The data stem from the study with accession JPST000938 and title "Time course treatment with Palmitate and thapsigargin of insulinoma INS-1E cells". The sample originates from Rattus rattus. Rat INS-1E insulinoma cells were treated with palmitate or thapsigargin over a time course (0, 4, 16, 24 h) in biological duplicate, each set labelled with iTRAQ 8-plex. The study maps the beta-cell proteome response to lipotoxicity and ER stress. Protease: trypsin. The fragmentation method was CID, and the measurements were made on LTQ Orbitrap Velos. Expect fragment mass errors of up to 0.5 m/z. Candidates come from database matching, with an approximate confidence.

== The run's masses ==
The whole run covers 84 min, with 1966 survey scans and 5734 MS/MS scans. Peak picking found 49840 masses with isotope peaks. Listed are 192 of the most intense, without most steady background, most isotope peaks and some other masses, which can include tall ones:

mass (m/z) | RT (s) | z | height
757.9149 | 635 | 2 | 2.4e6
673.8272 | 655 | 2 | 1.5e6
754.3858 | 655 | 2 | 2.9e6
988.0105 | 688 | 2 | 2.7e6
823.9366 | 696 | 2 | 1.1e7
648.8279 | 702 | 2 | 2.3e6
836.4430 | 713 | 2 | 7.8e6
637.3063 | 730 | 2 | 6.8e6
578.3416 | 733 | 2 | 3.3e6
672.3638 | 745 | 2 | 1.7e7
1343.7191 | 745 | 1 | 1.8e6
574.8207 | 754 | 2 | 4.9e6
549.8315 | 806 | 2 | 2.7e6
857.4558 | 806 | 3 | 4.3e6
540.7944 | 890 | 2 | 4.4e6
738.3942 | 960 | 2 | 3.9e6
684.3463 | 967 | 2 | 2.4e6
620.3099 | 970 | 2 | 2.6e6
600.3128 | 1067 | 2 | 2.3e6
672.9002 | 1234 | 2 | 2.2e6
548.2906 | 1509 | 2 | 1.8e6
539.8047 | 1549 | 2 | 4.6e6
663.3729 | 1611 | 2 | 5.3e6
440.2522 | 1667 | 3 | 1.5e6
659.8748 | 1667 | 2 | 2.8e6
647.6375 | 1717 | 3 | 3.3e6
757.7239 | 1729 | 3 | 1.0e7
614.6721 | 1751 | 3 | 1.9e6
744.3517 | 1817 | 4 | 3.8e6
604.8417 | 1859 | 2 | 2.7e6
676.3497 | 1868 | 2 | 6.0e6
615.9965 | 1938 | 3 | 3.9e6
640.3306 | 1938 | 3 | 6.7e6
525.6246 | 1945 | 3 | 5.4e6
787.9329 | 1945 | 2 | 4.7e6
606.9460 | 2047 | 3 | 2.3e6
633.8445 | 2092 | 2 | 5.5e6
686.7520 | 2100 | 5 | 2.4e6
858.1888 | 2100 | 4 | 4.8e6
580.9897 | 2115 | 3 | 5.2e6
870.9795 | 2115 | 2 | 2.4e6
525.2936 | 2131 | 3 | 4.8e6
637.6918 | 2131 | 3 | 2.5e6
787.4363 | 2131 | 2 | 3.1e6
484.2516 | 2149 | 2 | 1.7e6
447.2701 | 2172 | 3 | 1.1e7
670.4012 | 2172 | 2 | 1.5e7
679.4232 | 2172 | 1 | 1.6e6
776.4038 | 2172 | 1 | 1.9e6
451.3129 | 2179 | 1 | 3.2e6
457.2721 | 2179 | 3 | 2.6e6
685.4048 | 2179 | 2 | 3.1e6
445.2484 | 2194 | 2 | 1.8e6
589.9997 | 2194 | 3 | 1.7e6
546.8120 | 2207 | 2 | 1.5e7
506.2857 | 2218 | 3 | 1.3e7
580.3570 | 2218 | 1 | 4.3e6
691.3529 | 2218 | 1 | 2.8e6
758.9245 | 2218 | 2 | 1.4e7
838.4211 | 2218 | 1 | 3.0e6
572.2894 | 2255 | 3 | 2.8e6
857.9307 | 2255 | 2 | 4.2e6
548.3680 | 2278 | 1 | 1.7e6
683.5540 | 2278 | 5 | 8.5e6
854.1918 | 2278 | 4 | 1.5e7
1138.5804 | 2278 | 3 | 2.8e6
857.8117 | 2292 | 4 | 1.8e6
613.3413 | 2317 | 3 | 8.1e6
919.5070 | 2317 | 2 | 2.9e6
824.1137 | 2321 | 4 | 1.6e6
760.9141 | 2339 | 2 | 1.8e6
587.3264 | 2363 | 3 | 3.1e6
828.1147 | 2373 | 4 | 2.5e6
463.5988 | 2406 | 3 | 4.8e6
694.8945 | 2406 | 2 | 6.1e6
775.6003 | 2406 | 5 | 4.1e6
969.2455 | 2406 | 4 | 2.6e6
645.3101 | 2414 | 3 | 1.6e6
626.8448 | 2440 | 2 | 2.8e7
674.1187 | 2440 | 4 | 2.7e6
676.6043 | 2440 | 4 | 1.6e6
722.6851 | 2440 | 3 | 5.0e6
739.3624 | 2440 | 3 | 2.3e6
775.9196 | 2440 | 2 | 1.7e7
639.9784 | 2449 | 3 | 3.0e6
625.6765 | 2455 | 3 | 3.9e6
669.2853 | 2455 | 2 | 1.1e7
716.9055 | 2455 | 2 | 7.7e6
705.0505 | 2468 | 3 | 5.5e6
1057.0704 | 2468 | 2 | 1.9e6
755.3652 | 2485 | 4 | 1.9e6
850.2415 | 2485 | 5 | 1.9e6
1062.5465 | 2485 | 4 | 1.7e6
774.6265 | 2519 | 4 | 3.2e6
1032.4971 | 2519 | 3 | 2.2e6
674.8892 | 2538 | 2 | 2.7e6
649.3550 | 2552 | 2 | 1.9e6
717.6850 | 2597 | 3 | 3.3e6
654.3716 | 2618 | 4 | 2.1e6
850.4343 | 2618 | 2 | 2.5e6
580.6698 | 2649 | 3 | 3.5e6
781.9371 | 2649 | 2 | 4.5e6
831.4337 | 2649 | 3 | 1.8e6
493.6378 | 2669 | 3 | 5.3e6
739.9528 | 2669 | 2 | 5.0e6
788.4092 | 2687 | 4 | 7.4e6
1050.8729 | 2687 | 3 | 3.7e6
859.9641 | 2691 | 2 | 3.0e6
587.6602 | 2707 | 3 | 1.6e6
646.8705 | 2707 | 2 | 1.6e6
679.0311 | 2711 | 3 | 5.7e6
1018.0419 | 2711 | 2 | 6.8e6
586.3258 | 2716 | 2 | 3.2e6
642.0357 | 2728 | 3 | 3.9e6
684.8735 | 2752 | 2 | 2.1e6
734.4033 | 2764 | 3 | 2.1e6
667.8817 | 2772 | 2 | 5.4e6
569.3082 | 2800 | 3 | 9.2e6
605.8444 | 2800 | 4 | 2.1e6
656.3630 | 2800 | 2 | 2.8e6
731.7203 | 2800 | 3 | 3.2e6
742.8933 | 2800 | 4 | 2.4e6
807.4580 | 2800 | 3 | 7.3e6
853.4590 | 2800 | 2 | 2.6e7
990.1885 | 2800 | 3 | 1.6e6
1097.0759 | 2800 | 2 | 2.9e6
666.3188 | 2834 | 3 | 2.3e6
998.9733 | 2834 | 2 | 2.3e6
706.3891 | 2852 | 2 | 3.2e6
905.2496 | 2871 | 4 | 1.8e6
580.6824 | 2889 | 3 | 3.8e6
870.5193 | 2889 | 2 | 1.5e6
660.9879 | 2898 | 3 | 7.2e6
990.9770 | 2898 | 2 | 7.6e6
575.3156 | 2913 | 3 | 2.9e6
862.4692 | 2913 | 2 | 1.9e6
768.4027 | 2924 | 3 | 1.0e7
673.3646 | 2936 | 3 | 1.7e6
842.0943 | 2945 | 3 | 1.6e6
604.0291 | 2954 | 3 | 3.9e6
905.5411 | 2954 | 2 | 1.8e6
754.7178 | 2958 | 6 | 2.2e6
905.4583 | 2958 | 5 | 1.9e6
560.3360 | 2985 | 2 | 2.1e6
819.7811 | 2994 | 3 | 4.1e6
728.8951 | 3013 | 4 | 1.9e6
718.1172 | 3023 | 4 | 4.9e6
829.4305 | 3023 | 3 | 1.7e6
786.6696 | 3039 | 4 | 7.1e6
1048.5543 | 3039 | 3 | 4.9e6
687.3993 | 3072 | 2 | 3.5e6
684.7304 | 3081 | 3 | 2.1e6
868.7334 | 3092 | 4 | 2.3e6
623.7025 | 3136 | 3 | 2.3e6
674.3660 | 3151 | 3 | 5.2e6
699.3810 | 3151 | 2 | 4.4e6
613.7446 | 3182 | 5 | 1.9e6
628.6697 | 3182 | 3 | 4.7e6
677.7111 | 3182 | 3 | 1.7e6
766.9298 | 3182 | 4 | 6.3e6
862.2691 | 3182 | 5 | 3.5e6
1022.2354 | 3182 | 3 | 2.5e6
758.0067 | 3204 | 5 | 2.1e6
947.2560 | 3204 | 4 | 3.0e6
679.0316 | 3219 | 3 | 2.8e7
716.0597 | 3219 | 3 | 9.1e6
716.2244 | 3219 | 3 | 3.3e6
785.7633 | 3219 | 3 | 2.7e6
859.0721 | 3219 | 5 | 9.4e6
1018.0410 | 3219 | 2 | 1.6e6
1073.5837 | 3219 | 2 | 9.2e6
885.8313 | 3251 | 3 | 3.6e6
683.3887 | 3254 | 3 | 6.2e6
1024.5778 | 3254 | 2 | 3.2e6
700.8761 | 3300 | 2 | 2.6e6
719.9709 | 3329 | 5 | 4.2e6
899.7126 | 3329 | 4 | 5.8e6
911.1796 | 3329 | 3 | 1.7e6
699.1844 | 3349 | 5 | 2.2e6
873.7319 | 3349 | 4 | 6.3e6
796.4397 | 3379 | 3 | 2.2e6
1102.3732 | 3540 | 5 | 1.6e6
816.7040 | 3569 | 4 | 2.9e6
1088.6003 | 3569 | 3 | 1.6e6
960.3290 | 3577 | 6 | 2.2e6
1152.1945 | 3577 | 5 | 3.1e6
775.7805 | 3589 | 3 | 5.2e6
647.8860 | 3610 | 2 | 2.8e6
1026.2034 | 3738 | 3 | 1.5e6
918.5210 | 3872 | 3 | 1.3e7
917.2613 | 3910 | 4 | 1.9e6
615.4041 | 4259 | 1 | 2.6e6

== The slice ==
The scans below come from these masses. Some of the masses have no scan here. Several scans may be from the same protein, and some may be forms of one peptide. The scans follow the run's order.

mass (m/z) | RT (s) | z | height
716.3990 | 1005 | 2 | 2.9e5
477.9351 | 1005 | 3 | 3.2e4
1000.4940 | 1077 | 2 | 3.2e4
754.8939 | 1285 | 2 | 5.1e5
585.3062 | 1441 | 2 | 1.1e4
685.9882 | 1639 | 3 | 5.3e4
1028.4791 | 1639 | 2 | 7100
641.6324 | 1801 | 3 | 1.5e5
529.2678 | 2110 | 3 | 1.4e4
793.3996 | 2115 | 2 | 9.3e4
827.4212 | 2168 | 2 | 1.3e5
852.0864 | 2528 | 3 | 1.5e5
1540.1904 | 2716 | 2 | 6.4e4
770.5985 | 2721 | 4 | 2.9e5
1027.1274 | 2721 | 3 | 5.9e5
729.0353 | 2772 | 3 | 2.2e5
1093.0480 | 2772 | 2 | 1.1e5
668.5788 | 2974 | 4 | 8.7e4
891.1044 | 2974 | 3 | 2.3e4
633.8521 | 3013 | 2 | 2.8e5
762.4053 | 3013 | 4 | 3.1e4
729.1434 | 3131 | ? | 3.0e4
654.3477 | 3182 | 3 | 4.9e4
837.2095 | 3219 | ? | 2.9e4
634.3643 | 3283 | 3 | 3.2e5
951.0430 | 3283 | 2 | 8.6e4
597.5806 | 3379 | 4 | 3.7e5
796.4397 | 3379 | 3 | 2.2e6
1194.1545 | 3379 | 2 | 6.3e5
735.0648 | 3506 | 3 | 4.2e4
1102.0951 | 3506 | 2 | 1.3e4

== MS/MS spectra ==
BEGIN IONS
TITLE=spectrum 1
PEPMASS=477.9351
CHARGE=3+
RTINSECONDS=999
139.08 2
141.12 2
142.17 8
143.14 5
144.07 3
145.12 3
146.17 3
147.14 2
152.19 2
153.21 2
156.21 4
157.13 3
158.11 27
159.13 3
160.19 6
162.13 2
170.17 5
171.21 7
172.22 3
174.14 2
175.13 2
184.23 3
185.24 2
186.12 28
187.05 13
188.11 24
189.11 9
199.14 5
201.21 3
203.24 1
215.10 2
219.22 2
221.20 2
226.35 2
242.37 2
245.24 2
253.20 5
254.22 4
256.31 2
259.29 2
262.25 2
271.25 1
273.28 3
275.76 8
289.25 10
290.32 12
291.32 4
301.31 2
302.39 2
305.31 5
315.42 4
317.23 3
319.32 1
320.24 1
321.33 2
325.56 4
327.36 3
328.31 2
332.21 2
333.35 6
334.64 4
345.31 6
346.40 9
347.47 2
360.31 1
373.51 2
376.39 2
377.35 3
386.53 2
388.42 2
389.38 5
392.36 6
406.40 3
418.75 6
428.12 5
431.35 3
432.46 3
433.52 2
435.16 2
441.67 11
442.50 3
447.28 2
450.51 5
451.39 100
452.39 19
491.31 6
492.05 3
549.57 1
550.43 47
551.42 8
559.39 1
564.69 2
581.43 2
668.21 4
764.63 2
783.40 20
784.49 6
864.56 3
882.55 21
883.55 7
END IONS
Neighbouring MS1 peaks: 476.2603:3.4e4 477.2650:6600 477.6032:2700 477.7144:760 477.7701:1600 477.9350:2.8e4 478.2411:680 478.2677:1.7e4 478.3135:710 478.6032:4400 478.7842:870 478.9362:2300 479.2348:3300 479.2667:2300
Peak assignments: 451.39 is y1 +K(+304.21), 550.43 is y2 +V, 275.76 is y2^2, 764.63 is y4 +DV, 783.40 is b4, 882.55 is b5 +V, 441.67 is b5^2, 551.42 is y2 iso1, 784.49 is b4 iso1, 883.55 is b5 iso1
Leading candidate: (+304.21)-M(+15.99)DTDVVK(+304.21)
Confidence in the match: 99%

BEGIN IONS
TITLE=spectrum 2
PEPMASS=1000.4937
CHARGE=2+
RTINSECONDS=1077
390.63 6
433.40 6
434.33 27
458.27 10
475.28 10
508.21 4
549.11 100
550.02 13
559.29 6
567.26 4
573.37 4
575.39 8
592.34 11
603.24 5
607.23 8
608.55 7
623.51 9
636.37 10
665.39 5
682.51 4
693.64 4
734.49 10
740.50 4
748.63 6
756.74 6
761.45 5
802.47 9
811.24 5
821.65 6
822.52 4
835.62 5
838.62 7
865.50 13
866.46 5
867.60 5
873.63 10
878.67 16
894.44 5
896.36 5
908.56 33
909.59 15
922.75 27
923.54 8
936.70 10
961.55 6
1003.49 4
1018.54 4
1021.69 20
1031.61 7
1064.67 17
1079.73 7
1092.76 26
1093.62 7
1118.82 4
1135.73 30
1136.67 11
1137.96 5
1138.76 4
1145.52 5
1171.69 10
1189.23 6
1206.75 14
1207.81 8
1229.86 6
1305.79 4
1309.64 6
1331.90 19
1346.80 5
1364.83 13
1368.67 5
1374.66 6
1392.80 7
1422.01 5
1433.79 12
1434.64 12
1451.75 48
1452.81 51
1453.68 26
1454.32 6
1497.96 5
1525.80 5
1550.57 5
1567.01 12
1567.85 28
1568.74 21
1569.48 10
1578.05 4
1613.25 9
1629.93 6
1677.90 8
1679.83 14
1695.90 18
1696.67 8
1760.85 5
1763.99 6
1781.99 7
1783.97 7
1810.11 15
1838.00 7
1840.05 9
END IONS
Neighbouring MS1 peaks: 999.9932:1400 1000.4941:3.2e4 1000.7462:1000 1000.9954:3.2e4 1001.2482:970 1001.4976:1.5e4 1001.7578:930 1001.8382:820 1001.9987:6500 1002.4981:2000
Peak assignments: 475.28 is y4, 734.49 is y7 +TSA, 821.65 is y8 +S, 908.56 is y9 +S, 1021.69 is y10 +I, 1135.73 is y12 +GG, 1206.75 is y13 +A, 1364.83 is y15 +GT, 1451.75 is y16 +S, 1567.01 is y17 +D, 434.33 is b1 +(+304.21)-E, 549.11 is b2 +D, 636.37 is b3 +S, 693.64 is b4 +G, 865.50 is b6 +TA, 922.75 is b7 +G, 1092.76 is b9 +GI, 1525.80 is b14, 458.27 is y4-NH3, 1118.82 is y12-NH3, 1346.80 is y15-H2O, 1433.79 is y16-H2O, 961.55 is b8-H2O, 608.55 is a3, 665.39 is a4, 894.44 is a7, 1064.67 is a9, 1497.96 is a14, 550.02 is b2 iso1, 822.52 is y8 iso1, 866.46 is b6 iso1, 909.59 is y9 iso1, 1093.62 is b9 iso1, 1136.67 is y12 iso1, 1207.81 is y13 iso1, 1452.81 is y16 iso1
Leading candidate: (+304.21)-EDSGTAGGISSTSASVNR
Confidence in the match: 99%

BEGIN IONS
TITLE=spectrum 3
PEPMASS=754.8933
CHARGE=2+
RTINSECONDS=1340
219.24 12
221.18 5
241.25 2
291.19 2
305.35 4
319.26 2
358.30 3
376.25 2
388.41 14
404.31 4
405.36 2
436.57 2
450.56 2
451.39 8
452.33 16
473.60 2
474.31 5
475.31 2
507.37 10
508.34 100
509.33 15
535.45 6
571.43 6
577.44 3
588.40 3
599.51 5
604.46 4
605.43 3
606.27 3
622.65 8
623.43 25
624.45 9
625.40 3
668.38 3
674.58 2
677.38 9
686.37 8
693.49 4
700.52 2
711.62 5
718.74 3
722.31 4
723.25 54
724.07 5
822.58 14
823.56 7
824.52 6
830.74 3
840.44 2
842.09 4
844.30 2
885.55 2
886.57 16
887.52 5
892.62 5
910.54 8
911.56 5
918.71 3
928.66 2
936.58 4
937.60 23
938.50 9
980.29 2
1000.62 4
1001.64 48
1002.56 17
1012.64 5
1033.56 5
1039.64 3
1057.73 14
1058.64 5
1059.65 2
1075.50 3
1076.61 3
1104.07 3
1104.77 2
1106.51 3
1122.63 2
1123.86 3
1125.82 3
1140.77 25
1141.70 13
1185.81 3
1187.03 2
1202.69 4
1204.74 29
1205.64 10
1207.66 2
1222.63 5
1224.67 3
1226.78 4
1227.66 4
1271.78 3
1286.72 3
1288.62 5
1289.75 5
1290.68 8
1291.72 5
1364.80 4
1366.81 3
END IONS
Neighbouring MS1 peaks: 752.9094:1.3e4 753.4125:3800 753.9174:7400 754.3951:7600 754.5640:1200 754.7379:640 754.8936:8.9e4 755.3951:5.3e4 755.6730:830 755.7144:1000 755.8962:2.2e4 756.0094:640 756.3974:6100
Peak assignments: 451.39 is y1 +K(+304.21), 508.34 is y2 +G, 623.43 is y3 +N(+0.98), 910.54 is y6 +SAE, 1057.73 is y7 +F, 452.33 is b1 +(+304.21)-M(+15.99), 599.51 is b2 +F, 686.37 is b3 +S, 886.57 is b5 +AE, 1001.64 is b6 +N(+0.98), 892.62 is y6-H2O, 1039.64 is y7-H2O, 668.38 is b3-H2O, 571.43 is a2, 509.33 is y2 iso1, 624.45 is y3 iso1, 887.52 is b5 iso1, 911.56 is y6 iso1, 1002.56 is b6 iso1
Leading candidate: (+304.21)-M(+15.99)FSAEN(+0.98)GK(+304.21)
Confidence in the match: 98%

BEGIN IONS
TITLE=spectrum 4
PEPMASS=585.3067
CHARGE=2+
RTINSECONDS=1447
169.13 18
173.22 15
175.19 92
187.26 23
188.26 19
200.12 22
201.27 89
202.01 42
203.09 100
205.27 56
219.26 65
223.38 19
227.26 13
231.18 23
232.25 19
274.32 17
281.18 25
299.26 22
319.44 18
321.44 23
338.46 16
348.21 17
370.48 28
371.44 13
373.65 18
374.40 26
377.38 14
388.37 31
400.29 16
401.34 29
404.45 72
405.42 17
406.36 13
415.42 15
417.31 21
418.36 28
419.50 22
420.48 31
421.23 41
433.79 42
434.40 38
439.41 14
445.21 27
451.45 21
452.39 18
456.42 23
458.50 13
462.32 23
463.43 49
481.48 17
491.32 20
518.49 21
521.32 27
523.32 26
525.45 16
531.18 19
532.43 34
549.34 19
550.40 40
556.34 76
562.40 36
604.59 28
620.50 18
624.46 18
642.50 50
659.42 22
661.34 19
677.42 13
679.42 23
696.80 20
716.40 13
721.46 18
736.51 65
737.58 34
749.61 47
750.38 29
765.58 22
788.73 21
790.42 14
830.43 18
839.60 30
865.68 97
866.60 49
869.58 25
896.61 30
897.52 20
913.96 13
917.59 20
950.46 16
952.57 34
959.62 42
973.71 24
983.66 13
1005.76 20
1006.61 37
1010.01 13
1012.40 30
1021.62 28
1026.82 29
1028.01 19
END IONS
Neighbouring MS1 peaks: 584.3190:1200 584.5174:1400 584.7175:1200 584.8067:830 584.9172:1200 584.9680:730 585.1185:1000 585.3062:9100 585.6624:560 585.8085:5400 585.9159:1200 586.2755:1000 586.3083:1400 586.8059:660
Peak assignments: 175.19 is y1 +R, 274.32 is y2 +V, 421.23 is y3 +F, 550.40 is y4 +E, 679.42 is y5 +E, 736.51 is y6 +G, 434.40 is b1 +(+304.21)-E, 491.32 is b2 +G, 620.50 is b3 +E, 749.61 is b4 +E, 896.61 is b5 +F, 463.43 is a2, 737.58 is y6 iso1, 897.52 is b5 iso1
Leading candidate: (+304.21)-EGEEFVR
Confidence in the match: 95%

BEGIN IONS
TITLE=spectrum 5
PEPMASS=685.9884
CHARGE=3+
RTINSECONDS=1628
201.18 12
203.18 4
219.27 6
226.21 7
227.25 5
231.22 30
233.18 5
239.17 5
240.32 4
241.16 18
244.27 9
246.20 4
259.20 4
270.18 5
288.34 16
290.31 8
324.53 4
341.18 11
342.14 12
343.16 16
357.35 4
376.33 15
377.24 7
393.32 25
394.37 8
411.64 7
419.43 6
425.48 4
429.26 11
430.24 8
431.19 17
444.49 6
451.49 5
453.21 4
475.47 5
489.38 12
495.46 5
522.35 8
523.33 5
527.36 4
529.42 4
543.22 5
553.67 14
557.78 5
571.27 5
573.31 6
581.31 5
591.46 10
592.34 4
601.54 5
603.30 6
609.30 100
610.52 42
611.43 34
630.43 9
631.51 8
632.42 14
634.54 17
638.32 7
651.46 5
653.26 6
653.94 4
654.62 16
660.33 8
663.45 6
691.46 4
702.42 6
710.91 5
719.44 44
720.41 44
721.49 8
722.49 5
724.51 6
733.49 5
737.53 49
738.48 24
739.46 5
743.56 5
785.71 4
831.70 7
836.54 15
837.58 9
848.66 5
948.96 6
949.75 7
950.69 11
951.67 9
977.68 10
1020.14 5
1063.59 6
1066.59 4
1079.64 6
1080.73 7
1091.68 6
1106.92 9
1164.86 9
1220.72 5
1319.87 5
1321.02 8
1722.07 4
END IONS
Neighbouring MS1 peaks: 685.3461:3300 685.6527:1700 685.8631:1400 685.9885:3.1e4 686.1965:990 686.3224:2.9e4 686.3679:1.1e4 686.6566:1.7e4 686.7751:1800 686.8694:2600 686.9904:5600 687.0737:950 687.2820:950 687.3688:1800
Peak assignments: 393.32 is y2 +W(+31.99)R, 522.35 is y3 +E, 609.30 is y4 +S, 737.53 is y5 +Q, 836.54 is y6 +V, 950.69 is y7 +N, 1079.64 is y8 +E, 231.22 is b1^2 +(+304.21)-R, 719.44 is b3 +EE, 848.66 is b4 +E, 977.68 is b5 +E, 489.38 is b5^2, 553.67 is b6^2 +E, 1220.72 is b7 +N, 1319.87 is b8 +V, 724.51 is b9^2 +Q, 376.33 is y2-NH3, 591.46 is y4-H2O, 720.41 is y5-NH3, 702.42 is b3-NH3, 691.46 is a3, 394.37 is y2 iso1, 721.49 is y5-NH3 iso1, 738.48 is y5 iso1, 837.58 is y6 iso1
Leading candidate: (+304.21)-REEEEENVQSEW(+31.99)R
Confidence in the match: 90%

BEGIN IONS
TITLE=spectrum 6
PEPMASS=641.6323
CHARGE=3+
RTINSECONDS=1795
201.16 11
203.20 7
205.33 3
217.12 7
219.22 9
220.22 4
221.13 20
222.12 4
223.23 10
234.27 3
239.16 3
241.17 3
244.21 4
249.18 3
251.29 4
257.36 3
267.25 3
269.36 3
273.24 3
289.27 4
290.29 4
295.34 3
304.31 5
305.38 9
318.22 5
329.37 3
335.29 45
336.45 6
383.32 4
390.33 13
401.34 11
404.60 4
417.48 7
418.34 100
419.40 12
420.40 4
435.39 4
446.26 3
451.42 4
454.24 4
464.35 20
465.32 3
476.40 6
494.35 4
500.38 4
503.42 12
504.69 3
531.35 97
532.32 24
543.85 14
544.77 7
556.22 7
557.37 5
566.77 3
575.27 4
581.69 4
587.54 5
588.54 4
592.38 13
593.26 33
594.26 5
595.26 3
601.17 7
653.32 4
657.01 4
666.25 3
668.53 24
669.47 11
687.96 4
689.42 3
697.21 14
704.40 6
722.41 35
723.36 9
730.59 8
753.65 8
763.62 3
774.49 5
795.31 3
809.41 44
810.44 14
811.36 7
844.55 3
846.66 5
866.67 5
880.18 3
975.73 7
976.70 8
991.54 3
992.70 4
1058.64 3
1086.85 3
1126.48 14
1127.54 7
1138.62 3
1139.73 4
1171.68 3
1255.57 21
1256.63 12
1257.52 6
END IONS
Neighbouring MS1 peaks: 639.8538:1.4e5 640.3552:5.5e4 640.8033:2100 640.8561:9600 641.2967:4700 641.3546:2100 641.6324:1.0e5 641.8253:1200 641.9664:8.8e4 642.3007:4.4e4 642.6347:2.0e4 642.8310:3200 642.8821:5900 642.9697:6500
Peak assignments: 335.29 is y2 +C(+57.02)R, 464.35 is y3 +E, 593.26 is y4 +E, 722.41 is y5 +E, 809.41 is y6 +S, 1126.48 is y9 +D(-18.01)GY, 1255.57 is y10 +E, 697.21 is y11^2 +H, 418.34 is b1 +(+304.21)-I, 531.35 is b2 +I, 668.53 is b3 +H, 476.40 is b6^2 +ED(-18.01)G, 730.59 is b10^2, 318.22 is y2-NH3, 446.26 is y3-H2O, 575.27 is y4-H2O, 592.38 is b8-H2O^2, 503.42 is a2, 390.33 is a1 or b4-H2O^2, 419.40 is b1 iso1, 465.32 is y3 iso1, 532.32 is b2 iso1, 594.26 is y4 iso1, 669.47 is b3 iso1, 723.36 is y5 iso1, 810.44 is y6 iso1, 1127.54 is y9 iso1, 1256.63 is y10 iso1
Leading candidate: (+304.21)-IIHED(-18.01)GYSEEEC(+57.02)R
Confidence in the match: 55%
Lower-ranked matches: (+304.21)-IIHE(-18.01)DGYSEEEC(+57.02)R (confidence 30%)
The fragments leave the site open.

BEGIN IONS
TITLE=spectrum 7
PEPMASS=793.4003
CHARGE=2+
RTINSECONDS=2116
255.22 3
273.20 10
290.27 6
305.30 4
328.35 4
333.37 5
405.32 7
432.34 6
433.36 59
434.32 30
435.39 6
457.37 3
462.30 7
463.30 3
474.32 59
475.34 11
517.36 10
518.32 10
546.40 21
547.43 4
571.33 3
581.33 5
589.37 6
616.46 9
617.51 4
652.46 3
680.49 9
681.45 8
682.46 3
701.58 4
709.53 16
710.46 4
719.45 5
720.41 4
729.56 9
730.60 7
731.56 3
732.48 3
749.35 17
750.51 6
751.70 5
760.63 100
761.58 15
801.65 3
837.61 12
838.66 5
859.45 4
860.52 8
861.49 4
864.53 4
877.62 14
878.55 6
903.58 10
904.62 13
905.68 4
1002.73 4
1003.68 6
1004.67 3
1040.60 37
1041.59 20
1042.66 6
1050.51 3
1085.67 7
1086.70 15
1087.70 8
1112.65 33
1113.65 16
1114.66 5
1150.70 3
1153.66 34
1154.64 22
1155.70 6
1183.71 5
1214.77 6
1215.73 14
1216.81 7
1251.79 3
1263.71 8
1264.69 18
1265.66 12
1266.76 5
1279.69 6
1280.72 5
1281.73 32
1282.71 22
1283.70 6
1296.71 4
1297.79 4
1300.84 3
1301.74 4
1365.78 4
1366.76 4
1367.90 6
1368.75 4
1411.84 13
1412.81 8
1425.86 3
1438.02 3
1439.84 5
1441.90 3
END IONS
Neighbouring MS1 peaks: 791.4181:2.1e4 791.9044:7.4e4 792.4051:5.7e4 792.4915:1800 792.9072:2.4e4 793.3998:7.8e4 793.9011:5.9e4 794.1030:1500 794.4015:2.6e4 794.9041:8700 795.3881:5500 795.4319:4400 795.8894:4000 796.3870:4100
Peak assignments: 290.27 is y2 +DR, 474.32 is y4 +AI, 589.37 is y5 +D, 749.35 is y6 +C(+57.02), 877.62 is y7 +Q, 1040.60 is y8 +Y, 1153.66 is y9 +L, 433.36 is b1 +(+304.21)-Q, 546.40 is b2 +L, 709.53 is b3 +Y, 837.61 is b4 +Q, 1112.65 is b6 +C(+57.02)D, 1183.71 is b7 +A, 1296.71 is b8 +I, 1411.84 is b9 +D, 273.20 is y2-NH3, 457.37 is y4-NH3, 571.33 is y5-H2O, 859.45 is y7-H2O, 860.52 is y7-NH3, 1279.69 is b8-NH3, 405.32 is a1, 518.32 is a2, 475.34 is y4 iso1, 547.43 is b2 iso1, 710.46 is b3 iso1, 750.51 is y6 iso1, 838.66 is b4 iso1, 861.49 is y7-NH3 iso1, 878.55 is y7 iso1, 1041.59 is y8 iso1, 1113.65 is b6 iso1, 1154.64 is y9 iso1, 1280.72 is b8-NH3 iso1, 1297.79 is b8 iso1, 1412.81 is b9 iso1
Leading candidate: (+304.21)-QLYQC(+57.02)DAIDR
Confidence in the match: 99%

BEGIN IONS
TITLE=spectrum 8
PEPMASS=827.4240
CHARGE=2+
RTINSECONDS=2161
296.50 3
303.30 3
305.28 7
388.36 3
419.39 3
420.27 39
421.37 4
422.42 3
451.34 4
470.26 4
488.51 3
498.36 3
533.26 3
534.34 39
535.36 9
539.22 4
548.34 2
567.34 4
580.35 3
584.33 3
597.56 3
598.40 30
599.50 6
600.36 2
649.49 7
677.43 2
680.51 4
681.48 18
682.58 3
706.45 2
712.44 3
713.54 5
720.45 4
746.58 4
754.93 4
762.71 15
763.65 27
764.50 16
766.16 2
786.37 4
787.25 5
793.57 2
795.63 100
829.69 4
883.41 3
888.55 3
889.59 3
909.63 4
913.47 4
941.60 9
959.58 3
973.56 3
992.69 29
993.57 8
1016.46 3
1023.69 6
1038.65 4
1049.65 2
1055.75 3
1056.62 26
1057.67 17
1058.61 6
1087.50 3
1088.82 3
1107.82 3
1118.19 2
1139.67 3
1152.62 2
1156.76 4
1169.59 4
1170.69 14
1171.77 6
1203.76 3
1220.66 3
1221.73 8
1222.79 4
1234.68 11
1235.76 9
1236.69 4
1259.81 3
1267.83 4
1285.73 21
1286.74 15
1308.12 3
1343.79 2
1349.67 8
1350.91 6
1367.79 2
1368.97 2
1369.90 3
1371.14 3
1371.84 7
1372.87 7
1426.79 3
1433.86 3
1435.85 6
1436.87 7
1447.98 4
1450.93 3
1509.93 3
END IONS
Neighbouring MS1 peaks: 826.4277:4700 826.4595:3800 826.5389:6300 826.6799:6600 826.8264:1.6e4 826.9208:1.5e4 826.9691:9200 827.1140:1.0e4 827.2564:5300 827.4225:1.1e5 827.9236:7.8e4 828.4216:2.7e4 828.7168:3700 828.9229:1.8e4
Peak assignments: 451.34 is y1 +K(+304.21), 598.40 is y2 +M(+15.99), 713.54 is y3 +D, 973.56 is y5 +M(+15.99)I, 1234.68 is y7 +FN, 420.27 is b1 +(+304.21)-D, 567.34 is b2 +F, 681.48 is b3 +N, 941.60 is b5 +M(+15.99)I, 1056.62 is b6 +D, 1203.76 is b7 +M(+15.99), 1038.65 is b6-H2O, 421.37 is b1 iso1, 599.50 is y2 iso1, 682.58 is b3 iso1, 1057.67 is b6 iso1, 1235.76 is y7 iso1
Leading candidate: (+304.21)-DFNM(+15.99)IDM(+15.99)K(+304.21)
Confidence in the match: 99%

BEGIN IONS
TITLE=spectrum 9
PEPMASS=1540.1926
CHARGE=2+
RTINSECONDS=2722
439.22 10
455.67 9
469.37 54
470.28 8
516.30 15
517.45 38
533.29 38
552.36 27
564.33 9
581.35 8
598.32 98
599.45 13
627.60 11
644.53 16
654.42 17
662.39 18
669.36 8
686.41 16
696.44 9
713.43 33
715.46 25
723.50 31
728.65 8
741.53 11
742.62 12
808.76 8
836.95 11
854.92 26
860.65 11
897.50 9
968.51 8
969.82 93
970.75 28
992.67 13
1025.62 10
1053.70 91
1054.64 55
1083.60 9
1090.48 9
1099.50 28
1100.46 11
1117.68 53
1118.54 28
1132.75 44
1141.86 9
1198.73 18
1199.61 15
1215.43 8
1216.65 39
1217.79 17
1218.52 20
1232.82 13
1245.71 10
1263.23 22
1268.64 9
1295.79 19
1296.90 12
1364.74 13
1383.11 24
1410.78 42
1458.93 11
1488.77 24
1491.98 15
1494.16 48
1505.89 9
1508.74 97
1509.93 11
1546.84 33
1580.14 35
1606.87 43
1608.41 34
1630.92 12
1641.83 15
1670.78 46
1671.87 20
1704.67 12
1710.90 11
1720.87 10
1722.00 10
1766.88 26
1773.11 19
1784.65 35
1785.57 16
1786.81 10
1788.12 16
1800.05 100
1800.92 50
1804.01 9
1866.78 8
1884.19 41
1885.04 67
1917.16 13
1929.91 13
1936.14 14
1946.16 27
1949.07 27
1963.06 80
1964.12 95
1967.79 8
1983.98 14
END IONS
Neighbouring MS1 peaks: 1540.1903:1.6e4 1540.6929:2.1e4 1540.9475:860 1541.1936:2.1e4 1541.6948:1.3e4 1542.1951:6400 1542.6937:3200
Peak assignments: 533.29 is y4, 662.39 is y5 +E, 1117.68 is y9, 1670.78 is y13, 1784.65 is y14 +N, 517.45 is b2 +(+304.21)-IV, 654.42 is b3 +H, 741.53 is b4 +S, 969.82 is b6 +LD, 1132.75 is b7 +Y, 1295.79 is b8 +Y, 1800.05 is b12, 1963.06 is b13 +Y, 516.30 is y4-NH3, 1099.50 is y9-H2O, 1766.88 is y14-H2O, 1929.91 is y15-H2O, 723.50 is b4-H2O, 1946.16 is b13-NH3, 970.75 is b6 iso1, 1100.46 is y9-H2O iso1, 1118.54 is y9 iso1, 1296.90 is b8 iso1, 1671.87 is y13 iso1, 1785.57 is y14 iso1, 1800.92 is b12 iso1, 1964.12 is b13 iso1
Leading candidate: (+304.21)-IVHSLDYYNTC(+57.02)EYPNEDEM(+15.99)PNR
Confidence in the match: 99%

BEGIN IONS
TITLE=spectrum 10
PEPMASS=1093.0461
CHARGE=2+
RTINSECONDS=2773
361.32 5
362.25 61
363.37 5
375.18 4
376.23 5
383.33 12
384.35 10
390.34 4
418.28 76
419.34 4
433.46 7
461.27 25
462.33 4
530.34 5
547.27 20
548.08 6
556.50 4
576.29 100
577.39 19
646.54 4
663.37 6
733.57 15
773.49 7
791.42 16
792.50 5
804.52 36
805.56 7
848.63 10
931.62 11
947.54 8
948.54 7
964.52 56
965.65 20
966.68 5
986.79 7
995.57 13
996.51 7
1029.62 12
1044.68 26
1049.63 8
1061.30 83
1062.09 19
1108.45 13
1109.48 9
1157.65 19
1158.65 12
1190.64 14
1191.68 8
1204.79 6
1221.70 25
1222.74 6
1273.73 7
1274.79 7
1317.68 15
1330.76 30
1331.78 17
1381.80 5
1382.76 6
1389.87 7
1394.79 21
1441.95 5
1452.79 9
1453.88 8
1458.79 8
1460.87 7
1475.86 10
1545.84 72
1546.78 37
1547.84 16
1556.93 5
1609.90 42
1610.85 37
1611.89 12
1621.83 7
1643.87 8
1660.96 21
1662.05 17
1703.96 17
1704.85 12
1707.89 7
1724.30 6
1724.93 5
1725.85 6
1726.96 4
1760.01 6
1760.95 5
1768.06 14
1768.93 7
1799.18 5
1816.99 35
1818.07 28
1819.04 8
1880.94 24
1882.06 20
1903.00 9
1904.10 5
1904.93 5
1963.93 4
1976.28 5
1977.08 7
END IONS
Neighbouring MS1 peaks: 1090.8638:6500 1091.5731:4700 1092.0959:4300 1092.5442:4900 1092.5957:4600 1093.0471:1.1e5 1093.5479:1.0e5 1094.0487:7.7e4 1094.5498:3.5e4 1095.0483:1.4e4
Peak assignments: 361.32 is y3 +VSR, 418.28 is y4 +G, 547.27 is y5 +E, 646.54 is y6 +V, 733.57 is y7 +S, 804.52 is y8 +A, 964.52 is y9 +C(+57.02), 1190.64 is y11 +LL, 1394.79 is y13 +GM(+15.99), 1609.90 is y15 +SQ, 1724.93 is y16 +D, 362.25 is b1 +(+304.21)-G, 461.27 is b2 +V, 576.29 is b3 +D, 663.37 is b4 +S, 791.42 is b5 +Q, 848.63 is b6 +G, 995.57 is b7 +M(+15.99), 1108.45 is b8 +L, 1221.70 is b9 +L, 1381.80 is b10 +C(+57.02), 1452.79 is b11 +A, 1768.06 is b14 +SVE, 947.54 is y9-NH3, 1707.89 is y16-NH3, 773.49 is b5-H2O, 1204.79 is b9-NH3, 1621.83 is b13-NH3, 433.46 is a2, 363.37 is b1 iso1, 419.34 is y4 iso1, 462.33 is b2 iso1, 548.08 is y5 iso1, 577.39 is b3 iso1, 792.50 is b5 iso1, 965.65 is y9 iso1, 996.51 is b7 iso1, 1109.48 is b8 iso1, 1191.68 is y11 iso1, 1222.74 is b9 iso1, 1382.76 is b10 iso1, 1453.88 is b11 iso1, 1610.85 is y15 iso1, 1725.85 is y16 iso1, 1768.93 is b14 iso1
Leading candidate: (+304.21)-GVDSQGM(+15.99)LLC(+57.02)ASVEGVSR
Confidence in the match: 99%

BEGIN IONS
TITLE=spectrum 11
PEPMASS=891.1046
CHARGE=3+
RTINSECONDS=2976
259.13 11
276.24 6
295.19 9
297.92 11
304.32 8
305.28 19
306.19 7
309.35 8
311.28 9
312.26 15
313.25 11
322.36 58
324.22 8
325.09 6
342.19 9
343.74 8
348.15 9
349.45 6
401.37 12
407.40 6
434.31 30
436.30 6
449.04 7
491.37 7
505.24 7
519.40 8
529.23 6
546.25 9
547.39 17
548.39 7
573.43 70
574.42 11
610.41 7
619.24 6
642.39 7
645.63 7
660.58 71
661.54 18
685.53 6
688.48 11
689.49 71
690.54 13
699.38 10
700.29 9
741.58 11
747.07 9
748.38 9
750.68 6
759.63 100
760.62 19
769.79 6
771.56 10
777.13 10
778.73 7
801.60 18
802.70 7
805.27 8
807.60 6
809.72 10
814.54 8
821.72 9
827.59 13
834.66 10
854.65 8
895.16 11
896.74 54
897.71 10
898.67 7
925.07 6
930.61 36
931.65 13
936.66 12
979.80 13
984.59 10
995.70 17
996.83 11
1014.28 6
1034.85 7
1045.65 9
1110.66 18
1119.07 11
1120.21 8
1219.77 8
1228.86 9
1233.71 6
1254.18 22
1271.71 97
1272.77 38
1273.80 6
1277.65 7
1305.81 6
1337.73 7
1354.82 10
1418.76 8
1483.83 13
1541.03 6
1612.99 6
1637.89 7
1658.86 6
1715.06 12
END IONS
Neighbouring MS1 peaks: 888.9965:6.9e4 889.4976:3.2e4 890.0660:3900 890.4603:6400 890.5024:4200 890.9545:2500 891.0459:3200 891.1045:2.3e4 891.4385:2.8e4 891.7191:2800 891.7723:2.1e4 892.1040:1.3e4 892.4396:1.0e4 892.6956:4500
Peak assignments: 322.36 is y2 +FR, 436.30 is y3 +N, 573.43 is y4 +H, 688.48 is y5 +D, 801.60 is y6 +L, 401.37 is y6^2, 930.61 is y7 +E, 1045.65 is y8 +D, 1271.71 is y10 +PE, 1418.76 is y11 +M(+15.99), 747.07 is y18^3, 434.31 is b1 +(+304.21)-E, 547.39 is b2 +L, 660.58 is b3 +L, 759.63 is b4 +V, 896.74 is b5 +H, 449.04 is b5^2, 995.70 is b6 +V, 304.32 is y2-H2O, 305.28 is y2-NH3, 1658.86 is y13-H2O, 741.58 is b4-H2O, 519.40 is a2, 548.39 is b2 iso1, 574.42 is y4 iso1, 661.54 is b3 iso1, 760.62 is b4 iso1, 802.70 is y6 iso1, 897.71 is b5 iso1, 931.65 is y7 iso1, 996.83 is b6 iso1, 1272.77 is y10 iso1
Leading candidate: (+304.21)-ELLVHVEEM(+15.99)PEDELDHNFR
Confidence in the match: 99%

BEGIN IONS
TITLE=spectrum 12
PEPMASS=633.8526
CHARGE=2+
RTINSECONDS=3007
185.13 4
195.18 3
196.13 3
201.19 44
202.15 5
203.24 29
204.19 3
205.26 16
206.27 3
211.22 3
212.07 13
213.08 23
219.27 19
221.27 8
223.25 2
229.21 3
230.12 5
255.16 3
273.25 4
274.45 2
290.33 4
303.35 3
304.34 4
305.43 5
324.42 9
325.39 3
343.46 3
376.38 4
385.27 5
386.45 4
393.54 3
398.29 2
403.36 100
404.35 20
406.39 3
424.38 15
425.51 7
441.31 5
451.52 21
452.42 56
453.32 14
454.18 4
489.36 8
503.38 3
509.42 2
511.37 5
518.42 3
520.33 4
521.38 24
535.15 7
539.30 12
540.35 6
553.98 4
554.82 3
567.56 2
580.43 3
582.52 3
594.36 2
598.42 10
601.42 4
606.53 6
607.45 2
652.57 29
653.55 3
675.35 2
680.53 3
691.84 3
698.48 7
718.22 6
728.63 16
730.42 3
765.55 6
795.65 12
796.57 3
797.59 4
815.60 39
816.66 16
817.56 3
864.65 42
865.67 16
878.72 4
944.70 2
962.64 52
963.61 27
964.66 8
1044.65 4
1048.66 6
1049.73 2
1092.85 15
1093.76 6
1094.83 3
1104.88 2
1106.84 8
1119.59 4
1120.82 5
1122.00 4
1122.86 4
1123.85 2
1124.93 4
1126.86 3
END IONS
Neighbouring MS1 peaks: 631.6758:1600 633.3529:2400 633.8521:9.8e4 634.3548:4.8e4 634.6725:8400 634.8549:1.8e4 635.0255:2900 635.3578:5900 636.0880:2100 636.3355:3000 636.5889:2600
Peak assignments: 290.33 is y2 +DR, 403.36 is y3 +L, 518.42 is y4 +D, 728.63 is y6 +IP, 815.60 is y7 +S, 452.42 is b1 +(+304.21)-F, 652.57 is b3 +SI, 864.65 is b5 +PD, 1092.85 is b7 +LD, 273.25 is y2-NH3, 598.42 is y5-NH3, 797.59 is y7-H2O, 521.38 is b2-H2O, 424.38 is a1, 404.35 is y3 iso1, 453.32 is b1 iso1, 653.55 is b3 iso1, 816.66 is y7 iso1, 865.67 is b5 iso1, 1093.76 is b7 iso1
Leading candidate: (+304.21)-FSIPDLDR
Confidence in the match: 99%

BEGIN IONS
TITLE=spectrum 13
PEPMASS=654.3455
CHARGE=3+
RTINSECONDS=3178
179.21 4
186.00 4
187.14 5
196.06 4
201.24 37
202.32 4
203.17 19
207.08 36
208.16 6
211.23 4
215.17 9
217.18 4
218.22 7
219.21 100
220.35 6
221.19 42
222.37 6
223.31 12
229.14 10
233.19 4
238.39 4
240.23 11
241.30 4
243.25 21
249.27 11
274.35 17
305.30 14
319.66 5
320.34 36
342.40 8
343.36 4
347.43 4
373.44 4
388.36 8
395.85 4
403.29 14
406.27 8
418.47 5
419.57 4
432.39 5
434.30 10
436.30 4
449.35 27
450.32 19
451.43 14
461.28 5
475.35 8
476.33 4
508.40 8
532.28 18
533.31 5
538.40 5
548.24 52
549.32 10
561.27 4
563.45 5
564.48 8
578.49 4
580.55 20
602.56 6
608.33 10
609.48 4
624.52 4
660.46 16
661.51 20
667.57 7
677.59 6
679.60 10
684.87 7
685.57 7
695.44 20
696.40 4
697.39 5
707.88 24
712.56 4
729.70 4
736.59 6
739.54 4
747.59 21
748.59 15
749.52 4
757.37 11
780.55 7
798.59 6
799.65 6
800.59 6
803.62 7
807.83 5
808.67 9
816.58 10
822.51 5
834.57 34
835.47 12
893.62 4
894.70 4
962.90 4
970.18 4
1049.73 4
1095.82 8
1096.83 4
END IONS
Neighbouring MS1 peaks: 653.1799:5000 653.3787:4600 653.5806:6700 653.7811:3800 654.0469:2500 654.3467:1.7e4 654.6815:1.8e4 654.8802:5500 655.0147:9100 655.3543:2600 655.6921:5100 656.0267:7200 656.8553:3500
Peak assignments: -
Leading candidate: unidentified

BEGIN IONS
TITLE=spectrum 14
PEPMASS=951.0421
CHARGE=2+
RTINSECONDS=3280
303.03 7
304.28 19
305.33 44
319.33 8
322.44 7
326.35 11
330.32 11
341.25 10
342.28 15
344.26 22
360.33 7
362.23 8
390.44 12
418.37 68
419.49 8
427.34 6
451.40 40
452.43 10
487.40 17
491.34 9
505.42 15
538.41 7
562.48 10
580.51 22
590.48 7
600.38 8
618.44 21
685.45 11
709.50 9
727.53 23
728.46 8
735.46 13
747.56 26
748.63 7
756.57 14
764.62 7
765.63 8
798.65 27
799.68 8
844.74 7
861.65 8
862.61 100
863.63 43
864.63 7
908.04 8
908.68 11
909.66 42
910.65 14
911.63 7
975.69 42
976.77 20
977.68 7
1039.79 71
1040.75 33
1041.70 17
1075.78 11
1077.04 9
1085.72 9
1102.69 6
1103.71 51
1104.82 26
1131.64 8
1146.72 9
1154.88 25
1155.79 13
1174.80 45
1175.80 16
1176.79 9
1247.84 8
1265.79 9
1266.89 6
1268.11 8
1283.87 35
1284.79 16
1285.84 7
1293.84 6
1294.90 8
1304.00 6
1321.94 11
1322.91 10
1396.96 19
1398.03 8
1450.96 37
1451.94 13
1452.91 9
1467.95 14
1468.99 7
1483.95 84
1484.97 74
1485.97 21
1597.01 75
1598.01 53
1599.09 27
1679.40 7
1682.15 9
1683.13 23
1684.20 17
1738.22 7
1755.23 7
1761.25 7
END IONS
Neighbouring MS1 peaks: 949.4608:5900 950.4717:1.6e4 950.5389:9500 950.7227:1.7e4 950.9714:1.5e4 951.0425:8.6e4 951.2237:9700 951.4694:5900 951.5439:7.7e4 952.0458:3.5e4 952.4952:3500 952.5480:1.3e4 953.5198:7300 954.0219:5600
Peak assignments: 451.40 is y1 +K(+304.21), 580.51 is y2 +E, 727.53 is y3 +F, 798.65 is y4 +A, 1039.79 is y6 +IQ, 1154.88 is y7 +D, 1283.87 is y8 +E, 1396.96 is y9 +L, 1483.95 is y10 +S, 418.37 is b1 +(+304.21)-I, 505.42 is b2 +S, 618.44 is b3 +L, 747.56 is b4 +E, 862.61 is b5 +D, 975.69 is b6 +I, 1103.71 is b7 +Q, 1174.80 is b8 +A, 1321.94 is b9 +F, 1450.96 is b10 +E, 562.48 is y2-H2O, 709.50 is y3-H2O, 908.68 is y5-H2O, 909.66 is y5-NH3, 1265.79 is y8-H2O, 487.40 is b2-H2O, 844.74 is b5-H2O, 1085.72 is b7-H2O, 390.44 is a1, 590.48 is a3, 1075.78 is a7, 1293.84 is a9, 419.49 is b1 iso1, 452.43 is y1 iso1, 728.46 is y3 iso1, 748.63 is b4 iso1, 799.68 is y4 iso1, 863.63 is b5 iso1, 910.65 is y5-NH3 iso1, 976.77 is b6 iso1, 1040.75 is y6 iso1, 1104.82 is b7 iso1, 1155.79 is y7 iso1, 1175.80 is b8 iso1, 1266.89 is y8-H2O iso1, 1284.79 is y8 iso1, 1322.91 is b9 iso1, 1398.03 is y9 iso1, 1451.94 is b10 iso1, 1484.97 is y10 iso1
Leading candidate: (+304.21)-ISLEDIQAFEK(+304.21)
Confidence in the match: 99%

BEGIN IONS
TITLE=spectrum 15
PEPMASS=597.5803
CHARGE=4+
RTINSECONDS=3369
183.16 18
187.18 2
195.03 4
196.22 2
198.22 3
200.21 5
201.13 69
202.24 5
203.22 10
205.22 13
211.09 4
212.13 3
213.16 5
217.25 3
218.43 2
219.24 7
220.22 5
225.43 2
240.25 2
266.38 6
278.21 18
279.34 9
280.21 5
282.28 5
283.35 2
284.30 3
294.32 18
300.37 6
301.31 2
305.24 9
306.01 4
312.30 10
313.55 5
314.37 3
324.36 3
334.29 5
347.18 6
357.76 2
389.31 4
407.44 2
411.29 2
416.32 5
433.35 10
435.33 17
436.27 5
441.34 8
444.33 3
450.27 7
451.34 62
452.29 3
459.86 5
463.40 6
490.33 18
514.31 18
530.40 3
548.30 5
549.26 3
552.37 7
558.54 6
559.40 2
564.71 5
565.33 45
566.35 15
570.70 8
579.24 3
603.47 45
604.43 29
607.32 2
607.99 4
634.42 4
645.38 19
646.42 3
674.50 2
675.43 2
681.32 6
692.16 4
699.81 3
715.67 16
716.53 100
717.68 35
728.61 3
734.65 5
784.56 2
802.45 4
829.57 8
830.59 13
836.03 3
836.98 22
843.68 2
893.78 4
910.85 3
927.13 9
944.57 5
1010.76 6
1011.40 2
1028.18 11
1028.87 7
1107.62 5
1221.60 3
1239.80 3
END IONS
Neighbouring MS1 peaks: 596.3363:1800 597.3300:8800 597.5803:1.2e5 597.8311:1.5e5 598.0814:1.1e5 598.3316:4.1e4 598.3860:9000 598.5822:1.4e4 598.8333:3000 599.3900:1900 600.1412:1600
Peak assignments: 451.34 is y1 +K(+304.21), 565.33 is y2 +N, 728.61 is y3 +Y, 607.32 is y8^2, 433.35 is b1 +(+304.21)-Q, 490.33 is b2 +G, 603.47 is b3 +L, 716.53 is b4 +L, 830.59 is b13^2, 514.31 is y6^2 or b7^2, 452.29 is y1 iso1, 566.35 is y2 iso1, 717.68 is b4 iso1
Leading candidate: (+304.21)-QGLLPLTFADPSDYNK(+304.21)
Confidence in the match: 99%

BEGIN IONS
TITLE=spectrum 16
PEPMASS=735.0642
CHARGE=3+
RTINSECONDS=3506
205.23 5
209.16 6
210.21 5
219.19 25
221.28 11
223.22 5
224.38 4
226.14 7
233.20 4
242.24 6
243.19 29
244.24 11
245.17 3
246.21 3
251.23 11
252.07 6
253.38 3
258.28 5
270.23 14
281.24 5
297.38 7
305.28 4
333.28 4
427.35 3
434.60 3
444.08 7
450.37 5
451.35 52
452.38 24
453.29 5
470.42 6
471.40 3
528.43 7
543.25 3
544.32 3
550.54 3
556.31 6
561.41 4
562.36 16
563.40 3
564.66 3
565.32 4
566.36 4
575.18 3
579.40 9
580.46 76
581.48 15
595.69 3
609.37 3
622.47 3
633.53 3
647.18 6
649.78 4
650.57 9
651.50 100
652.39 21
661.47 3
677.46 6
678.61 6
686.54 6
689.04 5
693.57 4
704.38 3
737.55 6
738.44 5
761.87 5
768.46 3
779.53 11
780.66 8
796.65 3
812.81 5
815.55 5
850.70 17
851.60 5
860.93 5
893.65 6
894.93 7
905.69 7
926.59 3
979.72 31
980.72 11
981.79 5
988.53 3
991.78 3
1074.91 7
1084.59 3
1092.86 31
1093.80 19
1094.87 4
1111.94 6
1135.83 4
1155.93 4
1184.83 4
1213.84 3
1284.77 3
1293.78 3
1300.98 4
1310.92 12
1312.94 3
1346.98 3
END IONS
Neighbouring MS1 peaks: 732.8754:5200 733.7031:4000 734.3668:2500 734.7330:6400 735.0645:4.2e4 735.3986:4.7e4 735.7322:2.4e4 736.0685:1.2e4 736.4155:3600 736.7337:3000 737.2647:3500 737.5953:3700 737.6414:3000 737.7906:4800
Peak assignments: 451.35 is y1 +K(+304.21), 580.46 is y2 +E, 651.50 is y3 +A, 779.53 is y4 +Q, 893.65 is y5 +N, 677.46 is y8^2 +EIW(+31.99), 565.32 is b2 +(+304.21)-FL, 622.47 is b3 +G, 737.55 is b4 +D, 850.70 is b5 +I, 979.72 is b6 +E, 1092.86 is b7 +I, 1310.92 is b8 +W(+31.99), 562.36 is y2-H2O, 633.53 is y3-H2O, 581.48 is y2 iso1, 652.39 is y3 iso1, 851.60 is b5 iso1, 980.72 is b6 iso1, 1093.80 is b7 iso1
Leading candidate: (+304.21)-FLGDIEIW(+31.99)NQAEK(+304.21)
Confidence in the match: 90%

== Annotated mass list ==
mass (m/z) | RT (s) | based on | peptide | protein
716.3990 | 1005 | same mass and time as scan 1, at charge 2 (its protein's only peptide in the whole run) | (+304.21)-M(+15.99)DTDVVK(+304.21) | Ube2h (rests on one peptide)
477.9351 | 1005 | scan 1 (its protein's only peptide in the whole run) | (+304.21)-M(+15.99)DTDVVK(+304.21) | Ube2h (rests on one peptide)
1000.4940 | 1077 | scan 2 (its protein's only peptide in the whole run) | (+304.21)-EDSGTAGGISSTSASVNR | Ubr4 (rests on one peptide)
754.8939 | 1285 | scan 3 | (+304.21)-M(+15.99)FSAEN(+0.98)GK(+304.21) | Taldo1
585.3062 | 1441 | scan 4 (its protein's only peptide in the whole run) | (+304.21)-EGEEFVR | Nrde2 (rests on one peptide)
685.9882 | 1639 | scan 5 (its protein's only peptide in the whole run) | (+304.21)-REEEEENVQSEW(+31.99)R | Svil (rests on one peptide)
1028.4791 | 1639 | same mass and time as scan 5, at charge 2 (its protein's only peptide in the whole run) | (+304.21)-REEEEENVQSEW(+31.99)R | Svil (rests on one peptide)
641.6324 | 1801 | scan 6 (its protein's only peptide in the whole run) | (+304.21)-IIHED(-18.01)GYSEEEC(+57.02)R (site uncertain) | Gnai2 (rests on one peptide)
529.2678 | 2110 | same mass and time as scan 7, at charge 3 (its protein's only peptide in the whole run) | (+304.21)-QLYQC(+57.02)DAIDR | Dhx40 (rests on one peptide)
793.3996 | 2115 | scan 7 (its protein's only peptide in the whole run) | (+304.21)-QLYQC(+57.02)DAIDR | Dhx40 (rests on one peptide)
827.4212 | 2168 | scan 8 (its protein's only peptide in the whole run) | (+304.21)-DFNM(+15.99)IDM(+15.99)K(+304.21) | Polr1a (rests on one peptide)
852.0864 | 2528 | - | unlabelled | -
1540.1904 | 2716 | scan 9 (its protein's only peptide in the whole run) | (+304.21)-IVHSLDYYNTC(+57.02)EYPNEDEM(+15.99)PNR | Srrt (rests on one peptide)
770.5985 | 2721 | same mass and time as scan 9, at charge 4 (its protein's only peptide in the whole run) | (+304.21)-IVHSLDYYNTC(+57.02)EYPNEDEM(+15.99)PNR | Srrt (rests on one peptide)
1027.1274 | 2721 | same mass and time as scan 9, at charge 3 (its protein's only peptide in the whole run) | (+304.21)-IVHSLDYYNTC(+57.02)EYPNEDEM(+15.99)PNR | Srrt (rests on one peptide)
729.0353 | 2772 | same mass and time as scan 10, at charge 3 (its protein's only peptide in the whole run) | (+304.21)-GVDSQGM(+15.99)LLC(+57.02)ASVEGVSR | Yars1 (rests on one peptide)
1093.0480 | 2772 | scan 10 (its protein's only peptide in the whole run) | (+304.21)-GVDSQGM(+15.99)LLC(+57.02)ASVEGVSR | Yars1 (rests on one peptide)
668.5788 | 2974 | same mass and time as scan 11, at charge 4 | (+304.21)-ELLVHVEEM(+15.99)PEDELDHNFR | Gbp7
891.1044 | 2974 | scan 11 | (+304.21)-ELLVHVEEM(+15.99)PEDELDHNFR | Gbp7
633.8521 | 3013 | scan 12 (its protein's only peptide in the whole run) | (+304.21)-FSIPDLDR | Dpcd (rests on one peptide)
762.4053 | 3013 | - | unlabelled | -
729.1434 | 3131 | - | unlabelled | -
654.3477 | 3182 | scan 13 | unlabelled | -
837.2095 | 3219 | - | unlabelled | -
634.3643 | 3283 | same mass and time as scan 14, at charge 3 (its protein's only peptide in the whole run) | (+304.21)-ISLEDIQAFEK(+304.21) | Dnajc9 (rests on one peptide)
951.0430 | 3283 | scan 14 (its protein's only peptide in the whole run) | (+304.21)-ISLEDIQAFEK(+304.21) | Dnajc9 (rests on one peptide)
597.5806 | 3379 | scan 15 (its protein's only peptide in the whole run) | (+304.21)-QGLLPLTFADPSDYNK(+304.21) | Aco2 (rests on one peptide)
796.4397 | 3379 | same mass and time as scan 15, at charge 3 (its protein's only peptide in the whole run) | (+304.21)-QGLLPLTFADPSDYNK(+304.21) | Aco2 (rests on one peptide)
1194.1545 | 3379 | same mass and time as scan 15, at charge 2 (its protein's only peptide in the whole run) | (+304.21)-QGLLPLTFADPSDYNK(+304.21) | Aco2 (rests on one peptide)
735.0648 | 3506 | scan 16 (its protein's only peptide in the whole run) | (+304.21)-FLGDIEIW(+31.99)NQAEK(+304.21) | Tars1 (rests on one peptide)
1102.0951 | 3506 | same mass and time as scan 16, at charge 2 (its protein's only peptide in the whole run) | (+304.21)-FLGDIEIW(+31.99)NQAEK(+304.21) | Tars1 (rests on one peptide)